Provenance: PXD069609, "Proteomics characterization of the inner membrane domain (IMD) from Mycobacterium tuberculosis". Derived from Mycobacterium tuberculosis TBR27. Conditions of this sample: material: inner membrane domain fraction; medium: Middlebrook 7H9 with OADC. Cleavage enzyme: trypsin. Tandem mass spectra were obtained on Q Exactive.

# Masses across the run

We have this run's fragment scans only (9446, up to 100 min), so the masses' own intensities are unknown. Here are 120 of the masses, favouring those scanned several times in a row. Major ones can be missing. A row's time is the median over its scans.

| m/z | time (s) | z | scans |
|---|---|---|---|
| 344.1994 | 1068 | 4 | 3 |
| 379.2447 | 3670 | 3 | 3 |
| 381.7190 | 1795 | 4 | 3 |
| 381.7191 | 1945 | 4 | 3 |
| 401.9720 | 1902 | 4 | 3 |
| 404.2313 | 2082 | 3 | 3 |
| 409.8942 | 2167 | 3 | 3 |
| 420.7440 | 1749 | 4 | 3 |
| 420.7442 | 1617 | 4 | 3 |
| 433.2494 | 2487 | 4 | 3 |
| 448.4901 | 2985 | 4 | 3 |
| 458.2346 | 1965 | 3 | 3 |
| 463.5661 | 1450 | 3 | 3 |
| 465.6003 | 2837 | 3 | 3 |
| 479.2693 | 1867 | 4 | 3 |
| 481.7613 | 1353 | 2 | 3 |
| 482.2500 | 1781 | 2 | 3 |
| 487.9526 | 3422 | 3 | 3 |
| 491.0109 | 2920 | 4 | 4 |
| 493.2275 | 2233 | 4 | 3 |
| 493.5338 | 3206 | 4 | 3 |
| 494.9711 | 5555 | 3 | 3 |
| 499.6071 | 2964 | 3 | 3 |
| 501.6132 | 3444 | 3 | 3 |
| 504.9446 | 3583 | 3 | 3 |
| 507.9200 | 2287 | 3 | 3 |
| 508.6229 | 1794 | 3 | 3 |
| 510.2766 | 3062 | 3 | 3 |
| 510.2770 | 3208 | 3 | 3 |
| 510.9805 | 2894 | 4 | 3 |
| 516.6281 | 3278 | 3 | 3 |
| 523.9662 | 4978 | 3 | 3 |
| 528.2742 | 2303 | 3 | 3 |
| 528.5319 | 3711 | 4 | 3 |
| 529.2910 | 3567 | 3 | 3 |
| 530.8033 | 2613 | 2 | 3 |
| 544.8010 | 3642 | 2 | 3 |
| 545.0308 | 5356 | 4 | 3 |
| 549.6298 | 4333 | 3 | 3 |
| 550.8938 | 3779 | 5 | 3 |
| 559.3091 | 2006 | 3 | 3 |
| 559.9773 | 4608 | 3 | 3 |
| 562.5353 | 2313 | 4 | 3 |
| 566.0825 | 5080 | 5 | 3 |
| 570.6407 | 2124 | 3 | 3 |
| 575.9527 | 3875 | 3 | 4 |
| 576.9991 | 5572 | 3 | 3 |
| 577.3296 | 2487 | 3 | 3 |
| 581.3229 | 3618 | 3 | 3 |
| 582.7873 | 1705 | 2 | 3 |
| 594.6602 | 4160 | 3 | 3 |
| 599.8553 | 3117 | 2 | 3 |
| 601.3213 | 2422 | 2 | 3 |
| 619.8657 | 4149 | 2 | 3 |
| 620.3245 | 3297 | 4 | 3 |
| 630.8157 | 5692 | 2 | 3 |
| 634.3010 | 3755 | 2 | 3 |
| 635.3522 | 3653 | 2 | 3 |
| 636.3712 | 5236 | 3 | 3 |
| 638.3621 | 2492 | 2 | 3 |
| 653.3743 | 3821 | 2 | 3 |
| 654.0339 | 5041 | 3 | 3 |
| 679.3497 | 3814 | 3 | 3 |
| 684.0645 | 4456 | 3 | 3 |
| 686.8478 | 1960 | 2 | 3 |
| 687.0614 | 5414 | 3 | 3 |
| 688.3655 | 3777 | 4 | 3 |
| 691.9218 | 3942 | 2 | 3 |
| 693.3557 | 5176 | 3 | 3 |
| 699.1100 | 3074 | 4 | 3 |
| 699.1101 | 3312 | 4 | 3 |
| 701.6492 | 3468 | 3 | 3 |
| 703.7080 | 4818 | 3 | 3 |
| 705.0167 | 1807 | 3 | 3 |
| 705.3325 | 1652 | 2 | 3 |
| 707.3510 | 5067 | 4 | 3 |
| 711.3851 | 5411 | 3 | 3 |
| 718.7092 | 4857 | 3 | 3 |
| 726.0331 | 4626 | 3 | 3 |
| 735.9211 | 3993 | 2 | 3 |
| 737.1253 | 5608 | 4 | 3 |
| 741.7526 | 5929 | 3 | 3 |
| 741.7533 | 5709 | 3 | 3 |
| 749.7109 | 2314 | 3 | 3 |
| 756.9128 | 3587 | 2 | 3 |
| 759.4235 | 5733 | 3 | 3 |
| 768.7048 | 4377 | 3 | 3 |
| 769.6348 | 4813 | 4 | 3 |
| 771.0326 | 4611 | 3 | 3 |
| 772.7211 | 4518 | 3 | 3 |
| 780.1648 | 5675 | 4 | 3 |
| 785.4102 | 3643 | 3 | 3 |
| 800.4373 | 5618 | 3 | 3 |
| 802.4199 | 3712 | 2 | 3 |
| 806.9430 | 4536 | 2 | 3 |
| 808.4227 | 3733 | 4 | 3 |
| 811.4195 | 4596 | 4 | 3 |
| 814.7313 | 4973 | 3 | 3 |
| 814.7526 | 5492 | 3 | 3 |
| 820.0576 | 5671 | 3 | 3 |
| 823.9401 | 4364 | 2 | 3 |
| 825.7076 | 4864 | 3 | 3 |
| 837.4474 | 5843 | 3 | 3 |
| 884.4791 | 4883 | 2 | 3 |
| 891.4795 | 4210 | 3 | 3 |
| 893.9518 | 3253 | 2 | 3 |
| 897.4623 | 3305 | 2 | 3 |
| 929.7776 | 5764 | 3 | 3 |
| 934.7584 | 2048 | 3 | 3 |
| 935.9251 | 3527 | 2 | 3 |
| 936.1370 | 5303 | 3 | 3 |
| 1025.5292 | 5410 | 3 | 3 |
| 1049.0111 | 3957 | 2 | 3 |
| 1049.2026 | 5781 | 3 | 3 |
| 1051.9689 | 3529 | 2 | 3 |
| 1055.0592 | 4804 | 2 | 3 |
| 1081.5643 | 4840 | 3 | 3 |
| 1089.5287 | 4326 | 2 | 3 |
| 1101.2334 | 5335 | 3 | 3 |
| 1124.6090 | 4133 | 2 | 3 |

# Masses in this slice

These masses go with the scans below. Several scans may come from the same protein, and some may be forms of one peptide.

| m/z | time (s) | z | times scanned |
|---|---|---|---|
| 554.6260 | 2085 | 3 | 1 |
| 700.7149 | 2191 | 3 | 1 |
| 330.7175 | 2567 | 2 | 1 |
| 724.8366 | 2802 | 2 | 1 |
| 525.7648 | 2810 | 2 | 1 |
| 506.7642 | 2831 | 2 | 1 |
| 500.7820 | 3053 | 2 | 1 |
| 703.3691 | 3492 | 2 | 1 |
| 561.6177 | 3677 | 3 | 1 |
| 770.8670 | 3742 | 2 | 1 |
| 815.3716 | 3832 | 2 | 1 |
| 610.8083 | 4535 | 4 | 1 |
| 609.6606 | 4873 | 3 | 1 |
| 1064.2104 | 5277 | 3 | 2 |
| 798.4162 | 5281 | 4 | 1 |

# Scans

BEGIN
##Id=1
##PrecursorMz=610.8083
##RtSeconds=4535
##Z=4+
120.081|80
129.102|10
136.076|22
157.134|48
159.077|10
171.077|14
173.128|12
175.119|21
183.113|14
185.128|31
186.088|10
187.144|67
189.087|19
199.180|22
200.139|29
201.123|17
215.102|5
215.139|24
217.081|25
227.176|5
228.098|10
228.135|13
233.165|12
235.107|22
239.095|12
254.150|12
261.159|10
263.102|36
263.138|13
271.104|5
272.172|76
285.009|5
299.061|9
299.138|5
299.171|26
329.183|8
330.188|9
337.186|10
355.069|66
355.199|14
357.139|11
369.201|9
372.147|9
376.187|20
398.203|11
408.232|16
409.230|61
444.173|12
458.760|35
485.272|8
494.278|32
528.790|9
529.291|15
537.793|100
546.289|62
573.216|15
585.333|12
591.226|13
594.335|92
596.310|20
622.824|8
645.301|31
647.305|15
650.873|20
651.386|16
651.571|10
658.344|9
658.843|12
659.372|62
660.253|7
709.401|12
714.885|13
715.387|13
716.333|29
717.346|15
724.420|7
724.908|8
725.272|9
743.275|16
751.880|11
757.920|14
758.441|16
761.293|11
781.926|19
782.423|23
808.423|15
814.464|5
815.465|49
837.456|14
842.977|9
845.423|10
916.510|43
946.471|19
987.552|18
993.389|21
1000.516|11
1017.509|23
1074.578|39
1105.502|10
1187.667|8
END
Sequence: TDSGTESTVDFLISATGVLHHPR
Chance of being right: 0.99
Alternatives: none
Peak identities: y10^2 537.793, y11^2 594.335, immonium F 120.081, y2 272.172, y4 546.289, y5 659.372, y3 409.230, y7 815.465, y8 916.510, y10 1074.578, internal DF 263.102, y8^2 458.760, y9^2 494.278, b2 217.081, y14^2 M+1 782.423, internal LI-28 199.180, internal DF-28 235.107, y1 175.119, b10 993.389, internal DFL 376.187, y12^2 650.873, y14^2 781.926, a2 189.087, y9 987.552, internal TV 201.123, y6 758.441, y7^2 408.232, y12^2 M+1 651.386, b6-18 573.216, internal TV-18 183.113, b6 591.226, b5-18 444.173, internal FL-28 233.165, y11-18^2 585.333, internal TV-28 173.128, b8-18 761.293, internal GT 159.077, internal FL 261.159, y5^2 330.188, y10-18^2 528.790, y11 1187.667, internal ATGV 329.183, y9-18^2 485.272, b7-18 660.253, y13^2 724.420, internal LI 227.176, internal VD 215.102

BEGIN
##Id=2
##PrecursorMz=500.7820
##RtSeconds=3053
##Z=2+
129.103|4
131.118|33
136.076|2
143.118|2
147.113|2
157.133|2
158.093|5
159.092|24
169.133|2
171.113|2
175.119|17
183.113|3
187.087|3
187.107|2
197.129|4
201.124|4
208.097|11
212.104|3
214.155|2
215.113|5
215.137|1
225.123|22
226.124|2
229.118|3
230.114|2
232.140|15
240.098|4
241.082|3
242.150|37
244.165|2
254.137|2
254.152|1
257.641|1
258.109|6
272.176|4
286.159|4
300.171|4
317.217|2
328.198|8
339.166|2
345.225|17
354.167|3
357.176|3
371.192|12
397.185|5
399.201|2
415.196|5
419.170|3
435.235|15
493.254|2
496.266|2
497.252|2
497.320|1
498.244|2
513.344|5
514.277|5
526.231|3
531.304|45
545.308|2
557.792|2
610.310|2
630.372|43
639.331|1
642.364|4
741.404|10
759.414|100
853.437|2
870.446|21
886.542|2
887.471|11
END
Sequence: LQEVWLGR
Chance of being right: 0.99
Alternatives: none
Peak identities: y6 759.414, y4 531.304, y5 630.372, b2 242.150, immonium W 159.092, b2-17 225.123, y7-17 870.446, y1 175.119, y3 345.225, y2 232.140, y7-18^2 435.235, b3 371.192, y7 887.471, y6-18 741.404, y3-17 328.198, internal QE 258.109, internal EVW 415.196, y4-17 514.277, internal EVW-18 397.185, y2-17 215.113, y1-17 158.093, internal VW 286.159, internal QE-18 240.098, internal EV-28 201.124, internal WL-28 272.176, internal WL 300.171, b3-17 354.167, internal QEV 357.176, internal EV 229.118, internal QE-28 230.114, internal LG 171.113, a2 214.155, internal LG-28 143.118, internal QEV-18 339.166, b2-17 M+1 226.124, y4-17^2 257.641

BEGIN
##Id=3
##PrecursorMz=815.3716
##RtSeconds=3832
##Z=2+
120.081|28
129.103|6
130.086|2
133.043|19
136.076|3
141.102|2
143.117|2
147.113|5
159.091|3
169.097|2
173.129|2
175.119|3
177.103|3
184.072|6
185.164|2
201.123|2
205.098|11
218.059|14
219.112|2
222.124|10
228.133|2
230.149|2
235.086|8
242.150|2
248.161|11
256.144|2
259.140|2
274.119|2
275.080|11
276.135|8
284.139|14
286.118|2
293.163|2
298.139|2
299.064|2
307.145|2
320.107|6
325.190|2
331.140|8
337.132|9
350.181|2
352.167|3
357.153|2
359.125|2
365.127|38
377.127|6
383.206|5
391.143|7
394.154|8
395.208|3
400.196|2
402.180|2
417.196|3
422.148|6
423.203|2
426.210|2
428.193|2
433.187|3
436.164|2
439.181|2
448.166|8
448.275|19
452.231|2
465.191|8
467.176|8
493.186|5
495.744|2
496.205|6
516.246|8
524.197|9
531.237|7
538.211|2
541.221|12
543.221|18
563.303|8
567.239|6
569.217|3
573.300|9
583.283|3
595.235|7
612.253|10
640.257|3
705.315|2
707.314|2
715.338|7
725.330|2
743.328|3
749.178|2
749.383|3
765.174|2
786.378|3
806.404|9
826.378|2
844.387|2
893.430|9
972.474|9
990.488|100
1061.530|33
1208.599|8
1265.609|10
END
Sequence: FGC[+57.0215]GFAPSGWDSLTK
Chance of being right: 0.99
Alternatives: none
Peak identities: y9 990.488, b3 365.127, y10 1061.530, immonium F 120.081, y4 448.275, immonium C(cam) 133.043, internal PSGWD 543.221, internal GC[+57.0215] 218.059, a5 541.221, internal GC[+57.0215]G 275.080, y2 248.161, b2 205.098, a6 612.253, y12 1265.609, a3 337.132, y8 893.430, y7 806.404, y9-18 972.474, internal SGW 331.140, a4 394.154, internal GFA 276.135, y5 563.303, y11 1208.599, b4 422.148, y1-18 129.103, y1 147.113, b5 569.217, immonium W 159.091, a2 177.103, b6 640.257, y6 749.383, internal DSLT 417.196, internal FA 219.112, internal C[+57.0215]GFA 436.164, internal PSGW 428.193, y9^2 495.744, internal AP 169.097, internal SL-28 173.129, y1-17 130.086, y2-18 230.149, internal AP-28 141.102, internal SL 201.123

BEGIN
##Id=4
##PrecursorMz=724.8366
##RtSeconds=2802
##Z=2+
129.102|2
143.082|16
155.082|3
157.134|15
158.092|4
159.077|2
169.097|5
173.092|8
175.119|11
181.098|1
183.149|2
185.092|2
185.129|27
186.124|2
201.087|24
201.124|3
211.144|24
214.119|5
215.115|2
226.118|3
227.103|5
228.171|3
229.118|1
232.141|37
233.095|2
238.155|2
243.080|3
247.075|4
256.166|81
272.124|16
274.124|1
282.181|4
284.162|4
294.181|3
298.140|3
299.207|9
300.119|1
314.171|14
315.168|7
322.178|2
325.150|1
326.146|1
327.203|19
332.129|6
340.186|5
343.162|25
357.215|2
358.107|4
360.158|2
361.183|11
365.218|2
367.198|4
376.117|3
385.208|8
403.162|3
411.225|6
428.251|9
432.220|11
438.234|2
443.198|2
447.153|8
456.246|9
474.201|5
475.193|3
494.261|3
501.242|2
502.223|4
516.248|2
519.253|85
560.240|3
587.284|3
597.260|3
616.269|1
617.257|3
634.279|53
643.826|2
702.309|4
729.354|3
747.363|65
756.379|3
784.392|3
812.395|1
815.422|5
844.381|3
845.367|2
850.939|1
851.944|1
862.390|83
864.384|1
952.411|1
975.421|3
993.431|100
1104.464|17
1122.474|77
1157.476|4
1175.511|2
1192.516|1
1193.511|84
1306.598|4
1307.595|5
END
Sequence: AAIAEMDLDSAEGR
Chance of being right: 0.99
Alternatives: none
Peak identities: y9 993.431, y5 519.253, y11 1193.511, y8 862.390, b3 256.166, y10 1122.474, y7 747.363, y6 634.279, y2 232.141, internal AI 185.129, internal AE 201.087, b4 327.203, y10-18 1104.464, b2 143.082, internal AI-28 157.134, internal IAE 314.171, y4 432.220, y1 175.119, y3 361.183, b5 456.246, a5 428.251, a4 299.207, internal AE-28 173.092, internal AIAE 385.208, internal AEMD 447.153, internal AEM 332.129, y12 M+1 1307.595, y12 1306.598, y1-17 158.092, y5-17 502.223, internal EMD-18 358.107, b7 702.309, internal MD 247.075, internal DL-28 201.124, a3 228.171, y11^2 597.260, b6 587.284, y9-18 975.421, internal MDLD 475.193, y7-18 729.354, y8-18 844.381, internal EMD 376.117, y6-17 617.257, b3-18 238.155, y5-18 501.242, y8-17 845.367, y2-17 215.115, b5-18 438.234, internal MDL 360.158, internal SA 159.077, y6-18 616.269, internal DL 229.118

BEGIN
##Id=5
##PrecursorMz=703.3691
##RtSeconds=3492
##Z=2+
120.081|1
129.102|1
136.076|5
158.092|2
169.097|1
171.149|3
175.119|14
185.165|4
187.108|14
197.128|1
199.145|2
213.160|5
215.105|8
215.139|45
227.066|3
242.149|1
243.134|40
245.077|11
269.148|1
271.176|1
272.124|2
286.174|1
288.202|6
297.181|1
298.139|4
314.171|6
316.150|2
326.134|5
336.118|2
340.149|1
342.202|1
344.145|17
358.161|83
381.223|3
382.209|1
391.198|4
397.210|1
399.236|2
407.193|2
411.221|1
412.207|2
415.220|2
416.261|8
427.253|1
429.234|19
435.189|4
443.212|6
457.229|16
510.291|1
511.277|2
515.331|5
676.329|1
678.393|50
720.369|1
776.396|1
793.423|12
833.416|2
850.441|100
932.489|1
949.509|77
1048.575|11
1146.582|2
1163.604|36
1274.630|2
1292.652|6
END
Sequence: IEDVVGDYVQLR
Chance of being right: 0.99
Alternatives: none
Peak identities: y7 850.441, b3 358.161, y8 949.509, y5 678.393, a2 215.139, b2 243.134, y10 1163.604, a4 429.234, internal EDV 344.145, b4 457.229, y1 175.119, internal DV-28 187.108, y6 793.423, y9 1048.575, internal ED 245.077, internal DV 215.105, y3 416.261, y2 288.202, internal DVV 314.171, internal EDVV 443.212, y11 1292.652, internal EDV-18 326.134, y4 515.331, immonium Y 136.076, internal VGDY 435.189, internal YVQ 391.198, internal VV-28 171.149, internal ED-18 227.066, internal VGD 272.124, y3-17 399.236, y7-17 833.416, internal VV 199.145, internal GDY 336.118, y1-17 158.092, y10-17 1146.582, y11-18 1274.630, y6^2 397.210, internal QL 242.149, y6-17 776.396, y8-17 932.489, b3-18 340.149, y2-17 271.176

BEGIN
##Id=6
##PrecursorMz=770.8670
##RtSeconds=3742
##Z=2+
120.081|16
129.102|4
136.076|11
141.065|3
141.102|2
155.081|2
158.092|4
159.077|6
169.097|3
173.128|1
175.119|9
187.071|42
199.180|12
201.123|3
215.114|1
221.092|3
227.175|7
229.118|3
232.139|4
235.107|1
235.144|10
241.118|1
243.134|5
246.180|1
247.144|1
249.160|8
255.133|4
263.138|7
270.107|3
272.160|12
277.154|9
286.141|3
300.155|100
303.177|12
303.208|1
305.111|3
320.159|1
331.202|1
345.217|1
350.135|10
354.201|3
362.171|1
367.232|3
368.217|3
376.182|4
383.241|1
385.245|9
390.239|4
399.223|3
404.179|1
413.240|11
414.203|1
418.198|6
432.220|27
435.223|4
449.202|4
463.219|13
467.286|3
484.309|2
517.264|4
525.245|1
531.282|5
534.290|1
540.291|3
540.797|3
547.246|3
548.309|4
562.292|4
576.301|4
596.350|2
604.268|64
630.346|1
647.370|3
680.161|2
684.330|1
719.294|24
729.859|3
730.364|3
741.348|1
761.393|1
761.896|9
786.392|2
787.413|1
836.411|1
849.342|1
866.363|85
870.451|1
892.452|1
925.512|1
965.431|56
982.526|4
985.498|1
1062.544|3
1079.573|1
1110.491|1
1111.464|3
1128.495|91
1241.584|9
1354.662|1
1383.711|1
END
Sequence: GELIYVFDGDEAGR
Chance of being right: 0.99
Alternatives: none
Peak identities: b3 300.155, y10 1128.495, y8 866.363, y6 604.268, y9 965.431, b2 187.071, y4 432.220, y7 719.294, immonium F 120.081, y3 303.177, internal LI-28 199.180, a3 272.160, b4 413.240, immonium Y 136.076, internal YV-28 235.144, internal IY 277.154, y11 1241.584, a4 385.245, y1 175.119, internal IY-28 249.160, internal YV 263.138, internal LI 227.175, a2 159.077, internal EL 243.134, y1-17 158.092, a5 548.309, internal LIY 390.239, b5 576.301, y2 232.139, y5 547.246, y10-17 1111.464, internal VF 247.144, y8-17 849.342, y2-17 215.114, internal VFD 362.171, y10-18 1110.491, y4-18 414.203, y12 1354.662

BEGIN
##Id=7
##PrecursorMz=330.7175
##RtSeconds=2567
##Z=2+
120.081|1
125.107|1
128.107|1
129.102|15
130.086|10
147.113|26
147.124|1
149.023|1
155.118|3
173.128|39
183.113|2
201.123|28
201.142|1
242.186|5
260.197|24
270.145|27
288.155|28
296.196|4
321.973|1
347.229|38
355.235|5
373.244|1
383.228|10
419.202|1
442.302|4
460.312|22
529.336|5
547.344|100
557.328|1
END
Sequence: no reliable match

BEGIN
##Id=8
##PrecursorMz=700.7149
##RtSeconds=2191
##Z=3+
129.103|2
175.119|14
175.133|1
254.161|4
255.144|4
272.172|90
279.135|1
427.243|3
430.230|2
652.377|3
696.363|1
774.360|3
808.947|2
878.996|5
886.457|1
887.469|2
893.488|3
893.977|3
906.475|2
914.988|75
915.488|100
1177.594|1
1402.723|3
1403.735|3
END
Sequence: AAQRPTAGPPTELAVRPDPR
Chance of being right: 0.90
Alternatives: none
Peak identities: b18^2 M+1 915.488, y2 272.172, b18^2 914.988, y1 175.119, y2-17 255.144, y2-18 254.161, b4 427.243, b18-17^2 906.475, b16^2 808.947, b12 1177.594

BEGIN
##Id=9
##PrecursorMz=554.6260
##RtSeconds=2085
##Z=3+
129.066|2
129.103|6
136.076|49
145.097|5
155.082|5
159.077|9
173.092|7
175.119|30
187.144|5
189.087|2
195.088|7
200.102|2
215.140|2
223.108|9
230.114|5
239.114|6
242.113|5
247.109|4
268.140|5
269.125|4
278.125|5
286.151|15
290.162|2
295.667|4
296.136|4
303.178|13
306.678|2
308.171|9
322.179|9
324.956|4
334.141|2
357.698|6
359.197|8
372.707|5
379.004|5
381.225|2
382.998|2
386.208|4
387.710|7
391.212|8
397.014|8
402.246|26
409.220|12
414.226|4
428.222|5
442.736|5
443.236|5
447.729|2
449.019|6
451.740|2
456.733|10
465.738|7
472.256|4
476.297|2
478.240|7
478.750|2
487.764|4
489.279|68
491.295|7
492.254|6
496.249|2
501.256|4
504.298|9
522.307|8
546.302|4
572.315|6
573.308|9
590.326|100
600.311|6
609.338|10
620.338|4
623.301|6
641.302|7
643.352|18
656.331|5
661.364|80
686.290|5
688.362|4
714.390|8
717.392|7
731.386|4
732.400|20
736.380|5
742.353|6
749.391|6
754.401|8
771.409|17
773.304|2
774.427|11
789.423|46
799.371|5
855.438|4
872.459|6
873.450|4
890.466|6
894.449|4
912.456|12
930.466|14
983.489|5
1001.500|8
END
Sequence: IGHTISYTGAATSVQR
Chance of being right: 0.99
Alternatives: none
Peak identities: y5 590.326, y6 661.364, y4 489.279, immonium Y 136.076, y8 789.423, y1 175.119, y3 402.246, y7 732.400, y6-18 643.352, y8-18 771.409, y2-17 286.151, b9 930.466, y2 303.178, b4 409.220, b9-18 912.456, b6 609.338, b9-18^2 456.733, b3 308.171, internal TG 159.077, y6-18^2 322.179, b5-18 504.298, b10 1001.500, y7-18 714.390, internal ATSV 359.197, b4-18 391.212, b5 522.307, b9^2 465.738, internal GH 195.088, internal AT 173.092, b10-18^2 492.254, y9-18 872.459, internal HT 239.114, y7-18^2 357.698, y5-18 572.315, y9 890.466, b8-18^2 428.222, internal AT-28 145.097, internal TGA 230.114, internal TI-28 187.144, internal GHT-18 278.125, internal AT-18 155.082, b10-18 983.489, y5^2 295.667, y4-17 472.256, y8-18^2 386.208, b8 873.450, b10^2 501.256, internal GHT 296.136, b8-18 855.438, internal GAA 200.102, a4 381.225, internal GA 129.066, internal TS 189.087, internal TI 215.140, b3-18 290.162

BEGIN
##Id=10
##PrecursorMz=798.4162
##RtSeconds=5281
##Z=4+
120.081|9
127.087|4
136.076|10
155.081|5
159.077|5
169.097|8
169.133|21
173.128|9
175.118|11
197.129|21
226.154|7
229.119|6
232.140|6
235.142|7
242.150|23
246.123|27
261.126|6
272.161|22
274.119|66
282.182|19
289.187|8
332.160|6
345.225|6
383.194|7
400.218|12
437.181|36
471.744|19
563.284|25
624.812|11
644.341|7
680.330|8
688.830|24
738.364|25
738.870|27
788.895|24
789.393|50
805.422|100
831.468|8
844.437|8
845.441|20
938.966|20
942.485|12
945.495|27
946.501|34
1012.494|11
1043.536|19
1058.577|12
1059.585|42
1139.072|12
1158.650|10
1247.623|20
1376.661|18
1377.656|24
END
Sequence: SALQYPALAGPVFDALTVEGFTHPEYAAVR
Chance of being right: 0.90
Alternatives: none
Peak identities: y7 805.422, y13^2 M+1 738.870, b5 563.284, y13^2 738.364, y12 M+1 1377.656, y12^2 688.830, y14^2 788.895, internal LQ 242.150, b3 272.161, internal PV-28 169.133, internal PV 197.129, y15^2 845.441, y11 1247.623, y9 1043.536, y8^2 471.744, internal PAL 282.182, y12 1376.661, y8 942.485, b4 400.218, y1 175.118, immonium Y 136.076, immonium F 120.081, internal PA 169.097, y12-17^2 680.330, b4-17 383.194, internal YPA 332.160, y3 345.225, internal YP 261.126, internal VE 229.119, internal GP 155.081, b2 159.077, internal GP-28 127.087

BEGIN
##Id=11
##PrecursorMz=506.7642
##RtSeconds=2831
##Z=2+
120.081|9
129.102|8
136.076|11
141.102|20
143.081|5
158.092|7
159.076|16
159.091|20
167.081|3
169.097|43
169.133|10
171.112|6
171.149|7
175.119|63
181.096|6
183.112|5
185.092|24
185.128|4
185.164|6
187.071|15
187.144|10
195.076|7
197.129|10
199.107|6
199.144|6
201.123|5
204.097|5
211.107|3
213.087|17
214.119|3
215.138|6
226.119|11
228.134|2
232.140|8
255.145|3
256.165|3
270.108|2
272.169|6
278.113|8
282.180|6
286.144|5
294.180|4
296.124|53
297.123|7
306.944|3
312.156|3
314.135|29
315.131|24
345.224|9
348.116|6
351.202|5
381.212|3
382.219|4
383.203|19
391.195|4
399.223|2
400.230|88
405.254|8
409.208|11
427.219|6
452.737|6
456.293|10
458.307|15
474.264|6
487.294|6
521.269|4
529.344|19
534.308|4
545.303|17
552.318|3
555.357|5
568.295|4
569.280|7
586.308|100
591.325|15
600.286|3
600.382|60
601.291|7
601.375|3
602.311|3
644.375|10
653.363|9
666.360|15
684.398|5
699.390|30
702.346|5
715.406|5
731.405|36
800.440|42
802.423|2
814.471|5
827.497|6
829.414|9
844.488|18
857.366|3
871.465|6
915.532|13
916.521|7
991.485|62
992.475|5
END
Sequence: DPTLWPQR
Chance of being right: 0.99
Alternatives: none
Peak identities: y4 586.308, y3 400.230, y1 175.119, b3-18 296.124, y6 800.440, y5 699.390, b3 314.135, a2 185.092, immonium W 159.091, y3-17 383.203, b2 213.087, b4-18 409.208, internal PQ 226.119, internal TL-28 187.144, internal TL-18 197.129, y1-17 158.092, y4-17 569.280, b2-18 195.076, b3-18 M+1 297.123, internal PT-28 171.112, internal PT 199.107, internal TL 215.138, internal PT-18 181.096, b4 427.219, y4-18 568.295, y3-18 382.219, a4 399.223
Probable co-eluting peptide: DAQVAALIGR, 2+, precursor 507.29. Ions: b2 187.071, y2 232.140, b3 315.131, y3 345.224, y4 458.307, y5 529.344, y6 600.382

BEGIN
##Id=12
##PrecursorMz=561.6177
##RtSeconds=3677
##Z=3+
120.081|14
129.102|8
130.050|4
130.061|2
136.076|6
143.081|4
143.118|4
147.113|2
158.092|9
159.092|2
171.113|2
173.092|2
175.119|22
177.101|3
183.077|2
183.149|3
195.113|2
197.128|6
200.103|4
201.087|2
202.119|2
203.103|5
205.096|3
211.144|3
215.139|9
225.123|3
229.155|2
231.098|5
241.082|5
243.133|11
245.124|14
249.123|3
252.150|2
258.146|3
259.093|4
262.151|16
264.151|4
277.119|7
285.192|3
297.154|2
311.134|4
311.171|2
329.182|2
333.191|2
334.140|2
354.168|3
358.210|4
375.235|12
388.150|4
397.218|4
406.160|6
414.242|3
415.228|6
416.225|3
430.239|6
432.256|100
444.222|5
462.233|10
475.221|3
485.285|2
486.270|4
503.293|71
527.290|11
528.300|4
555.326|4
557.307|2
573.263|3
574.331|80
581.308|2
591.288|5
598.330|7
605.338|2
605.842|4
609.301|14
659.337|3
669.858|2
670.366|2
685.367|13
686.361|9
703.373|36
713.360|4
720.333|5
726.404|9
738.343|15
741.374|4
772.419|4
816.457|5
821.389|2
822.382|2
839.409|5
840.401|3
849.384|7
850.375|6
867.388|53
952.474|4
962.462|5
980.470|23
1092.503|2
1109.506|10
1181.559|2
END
Sequence: KGFEFEELEAAGLSR
Chance of being right: 0.99
Alternatives: none
Peak identities: y4 432.256, y6 574.331, y5 503.293, b7 867.388, y7 703.373, b8 980.470, y1 175.119, y2 262.151, b6 738.343, b5 609.301, y2-17 245.124, immonium F 120.081, y7-18 685.367, y3 375.235, internal EL 243.133, b9 1109.506, b4 462.233, y1-17 158.092, y7-18 M+1 686.361, internal EL-28 215.139, internal FE 277.119, b7-18 849.384, b7-18 M+1 850.375, y4-17 415.228, internal EFE 406.160, internal EE-18 241.082, b8-18 962.462, b4-18 444.222, y8 816.457, b5-18 591.288, b6-18 720.333, internal EE-28 231.098, internal AA 143.081, internal EE 259.093, a8 952.474, internal GL-28 143.118, y3-17 358.210, internal AAG 200.103, y5-17 486.270, internal EFE-18 388.150, y4-18 414.242, internal FE-28 249.123, internal EL-18 225.123, internal GF-28 177.101, internal GLS 258.146, internal GF 205.096, y4-17 M+1 416.225, y5-18 485.285, internal EA 201.087, internal GFE 334.140, internal EA-18 183.077, b3 333.191, y6-17 557.307, internal GL 171.113, internal EA-28 173.092, a5 581.308, y5^2 252.150, internal AGLS 329.182

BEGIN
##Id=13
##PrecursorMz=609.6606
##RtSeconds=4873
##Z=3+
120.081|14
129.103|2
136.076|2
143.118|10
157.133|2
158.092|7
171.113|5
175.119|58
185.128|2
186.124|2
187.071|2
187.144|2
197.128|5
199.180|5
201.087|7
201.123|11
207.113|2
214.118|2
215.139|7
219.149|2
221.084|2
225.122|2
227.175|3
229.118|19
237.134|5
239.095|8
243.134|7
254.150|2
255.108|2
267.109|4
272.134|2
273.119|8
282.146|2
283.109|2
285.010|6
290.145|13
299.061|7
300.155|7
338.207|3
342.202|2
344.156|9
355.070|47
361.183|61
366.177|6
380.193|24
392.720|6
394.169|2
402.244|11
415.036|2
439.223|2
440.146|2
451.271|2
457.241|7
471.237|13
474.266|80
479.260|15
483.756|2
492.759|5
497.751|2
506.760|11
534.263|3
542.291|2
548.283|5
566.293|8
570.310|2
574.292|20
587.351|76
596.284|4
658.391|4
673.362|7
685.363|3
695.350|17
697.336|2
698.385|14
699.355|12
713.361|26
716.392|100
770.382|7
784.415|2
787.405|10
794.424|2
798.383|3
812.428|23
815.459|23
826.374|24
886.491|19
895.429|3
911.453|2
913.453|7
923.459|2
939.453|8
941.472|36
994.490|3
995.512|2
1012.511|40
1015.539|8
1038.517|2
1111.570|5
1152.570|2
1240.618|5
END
Sequence: IEHVSFVEAVELLADR
Chance of being right: 0.99
Alternatives: none
Peak identities: y6 716.392, y4 474.266, y5 587.351, y3 361.183, y1 175.119, b9 1012.511, b8 941.472, b6 713.361, b3 380.193, y7 815.459, b7 812.428, y8 886.491, internal VE 229.118, b6-18 695.350, b4 479.260, y6-18 698.385, immonium F 120.081, b8^2 471.237, y2 290.145, b9^2 506.760, internal VE-28 201.123, internal AV-28 143.118, y3-17 344.156, y9 1015.539, b5 566.293, y2-17 273.119, b2 243.134, y1-17 158.092, y4-17 457.241, internal VEA 300.155, a2 215.139, internal EA 201.087, internal EHV 366.177, internal AV 171.113, b10 1111.570, b5-18 548.283, internal LL-28 199.180, internal HV 237.134, b11 1240.618, internal EH 267.109, internal LL 227.175, a6 685.363, b9-18 994.490, y14-17^2 784.415, b7-18 794.424, y2-18 272.134, b2-18 225.122, internal LA 185.128, b9-18^2 497.751, b8-18 923.459, internal VEL 342.202, internal LA-28 157.133, internal VEA-18 282.146, internal AD 187.071, a4 451.271

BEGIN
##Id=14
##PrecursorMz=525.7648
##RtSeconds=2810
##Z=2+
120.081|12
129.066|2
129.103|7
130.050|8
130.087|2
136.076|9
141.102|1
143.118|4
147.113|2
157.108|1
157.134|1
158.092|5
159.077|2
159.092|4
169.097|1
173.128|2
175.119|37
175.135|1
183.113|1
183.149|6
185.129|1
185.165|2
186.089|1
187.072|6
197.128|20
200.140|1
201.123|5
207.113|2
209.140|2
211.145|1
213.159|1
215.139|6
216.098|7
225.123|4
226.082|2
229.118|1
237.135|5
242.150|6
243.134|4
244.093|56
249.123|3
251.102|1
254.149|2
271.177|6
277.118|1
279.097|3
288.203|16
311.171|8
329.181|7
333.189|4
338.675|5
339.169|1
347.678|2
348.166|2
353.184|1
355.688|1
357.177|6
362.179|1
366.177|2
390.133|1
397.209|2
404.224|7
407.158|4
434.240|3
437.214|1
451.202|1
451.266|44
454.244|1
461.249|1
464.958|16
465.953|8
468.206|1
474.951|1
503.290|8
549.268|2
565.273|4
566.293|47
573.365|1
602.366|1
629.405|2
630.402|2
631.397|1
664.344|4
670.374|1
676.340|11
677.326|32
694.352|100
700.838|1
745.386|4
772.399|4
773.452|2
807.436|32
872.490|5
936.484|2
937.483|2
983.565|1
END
Sequence: GGEIQDYLR
Chance of being right: 0.99
Alternatives: none
Peak identities: y5 694.352, b3 244.093, y4 566.293, y3 451.266, y1 175.119, y6 807.436, y5-17 677.326, y2 288.203, y5-18 676.340, immonium Y 136.076, a4 329.181, y6^2 404.224, a3 216.098, y2-17 271.177, internal EI-28 215.139, internal IQ 242.150, internal GE 187.072, b4 357.177, y1-17 158.092, y5-18^2 338.675, internal QDY 407.158, internal EI 243.134, internal EI-18 225.123, y3-17 434.240, internal DY 279.097, b3-18 226.082, internal GE-28 159.077, y5^2 347.678, y4-17 549.268, y7 M+1 937.483, y7 936.484, b4-18 339.169, b5-17 468.206, y1-18 157.108, internal DY-28 251.102

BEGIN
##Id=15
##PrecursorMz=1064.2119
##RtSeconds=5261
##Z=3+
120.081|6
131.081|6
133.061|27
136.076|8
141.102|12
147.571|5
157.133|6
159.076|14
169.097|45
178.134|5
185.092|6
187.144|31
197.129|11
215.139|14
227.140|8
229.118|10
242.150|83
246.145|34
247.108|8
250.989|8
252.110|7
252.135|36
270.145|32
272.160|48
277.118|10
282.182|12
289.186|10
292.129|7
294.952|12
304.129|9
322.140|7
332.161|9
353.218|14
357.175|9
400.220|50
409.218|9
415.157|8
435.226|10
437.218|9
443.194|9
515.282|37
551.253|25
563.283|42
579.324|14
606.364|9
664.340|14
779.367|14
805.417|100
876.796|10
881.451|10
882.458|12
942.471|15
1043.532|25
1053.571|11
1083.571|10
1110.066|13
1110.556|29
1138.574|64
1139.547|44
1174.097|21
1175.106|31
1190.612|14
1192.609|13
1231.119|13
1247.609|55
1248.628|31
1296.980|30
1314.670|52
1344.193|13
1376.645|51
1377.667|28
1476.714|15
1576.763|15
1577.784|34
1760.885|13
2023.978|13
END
The same neutral mass as scan 10, in a different charge state and at about the same time. The peaks in common include scan 10's b3, b4, b5, y7, y8, y9, y11 and y12.
Sequence: SALQYPALAGPVFDALTVEGFTHPEYAAVR
Chance of being right: 0.99
Alternatives: none
Peak identities: y7 805.417, internal LAG 242.150, y21^2 1138.574, y11 1247.609, y25^2 1314.670, y12 1376.645, b4 400.220, b3 272.160, b5 563.283, y11 M+1 1248.628, y20^2 M+1 1110.556, y12 M+1 1377.667, y9 1043.532, y22^2 1174.097, y14 1576.763, y8 942.471, y5 579.324, b2 159.076, y10 1190.612, internal PALA 353.218, y20^2 1110.066, y16 1760.885, internal PAL 282.182, internal YPA 332.161, immonium Y 136.076, a2 131.081, immonium F 120.081

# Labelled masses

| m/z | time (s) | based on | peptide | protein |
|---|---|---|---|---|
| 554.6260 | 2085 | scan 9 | IGHTISYTGAATSVQR | dnaG |
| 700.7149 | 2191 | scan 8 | AAQRPTAGPPTELAVRPDPR | dnaG |
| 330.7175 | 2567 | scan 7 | not assigned | - |
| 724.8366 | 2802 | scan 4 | AAIAEMDLDSAEGR | dnaG |
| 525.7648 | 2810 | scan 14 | GGEIQDYLR | Rv0892 |
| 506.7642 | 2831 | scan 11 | DPTLWPQR | dnaG |
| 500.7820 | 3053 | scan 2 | LQEVWLGR | dnaG |
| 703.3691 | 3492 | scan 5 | IEDVVGDYVQLR | dnaG |
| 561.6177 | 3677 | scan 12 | KGFEFEELEAAGLSR | dnaG |
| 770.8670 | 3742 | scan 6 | GELIYVFDGDEAGR | dnaG |
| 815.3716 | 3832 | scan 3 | FGC[+57.0215]GFAPSGWDSLTK | dnaG |
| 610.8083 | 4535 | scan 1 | TDSGTESTVDFLISATGVLHHPR | Rv0892 |
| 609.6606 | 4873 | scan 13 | IEHVSFVEAVELLADR | dnaG |
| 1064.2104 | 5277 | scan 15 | SALQYPALAGPVFDALTVEGFTHPEYAAVR | dnaG |
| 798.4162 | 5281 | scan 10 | SALQYPALAGPVFDALTVEGFTHPEYAAVR | dnaG |

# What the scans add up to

- Scans 1 and 14: 2 peptides of Uncharacterized monooxygenase Rv0892 (Rv0892, P9WNG1). These scans cover residues 79-87 and 119-141 of its 495 residues.
- Scans 2, 3, 4, 5, 6, 8, 9, 10, 11, 12, 13 and 15: 11 peptides of DNA primase (dnaG, P9WNW1). These scans cover residues 19-30, 78-109, 157-171, 176-190, 312-325, 382-395, 461-488, 493-522 and 583-590 of its 639 residues.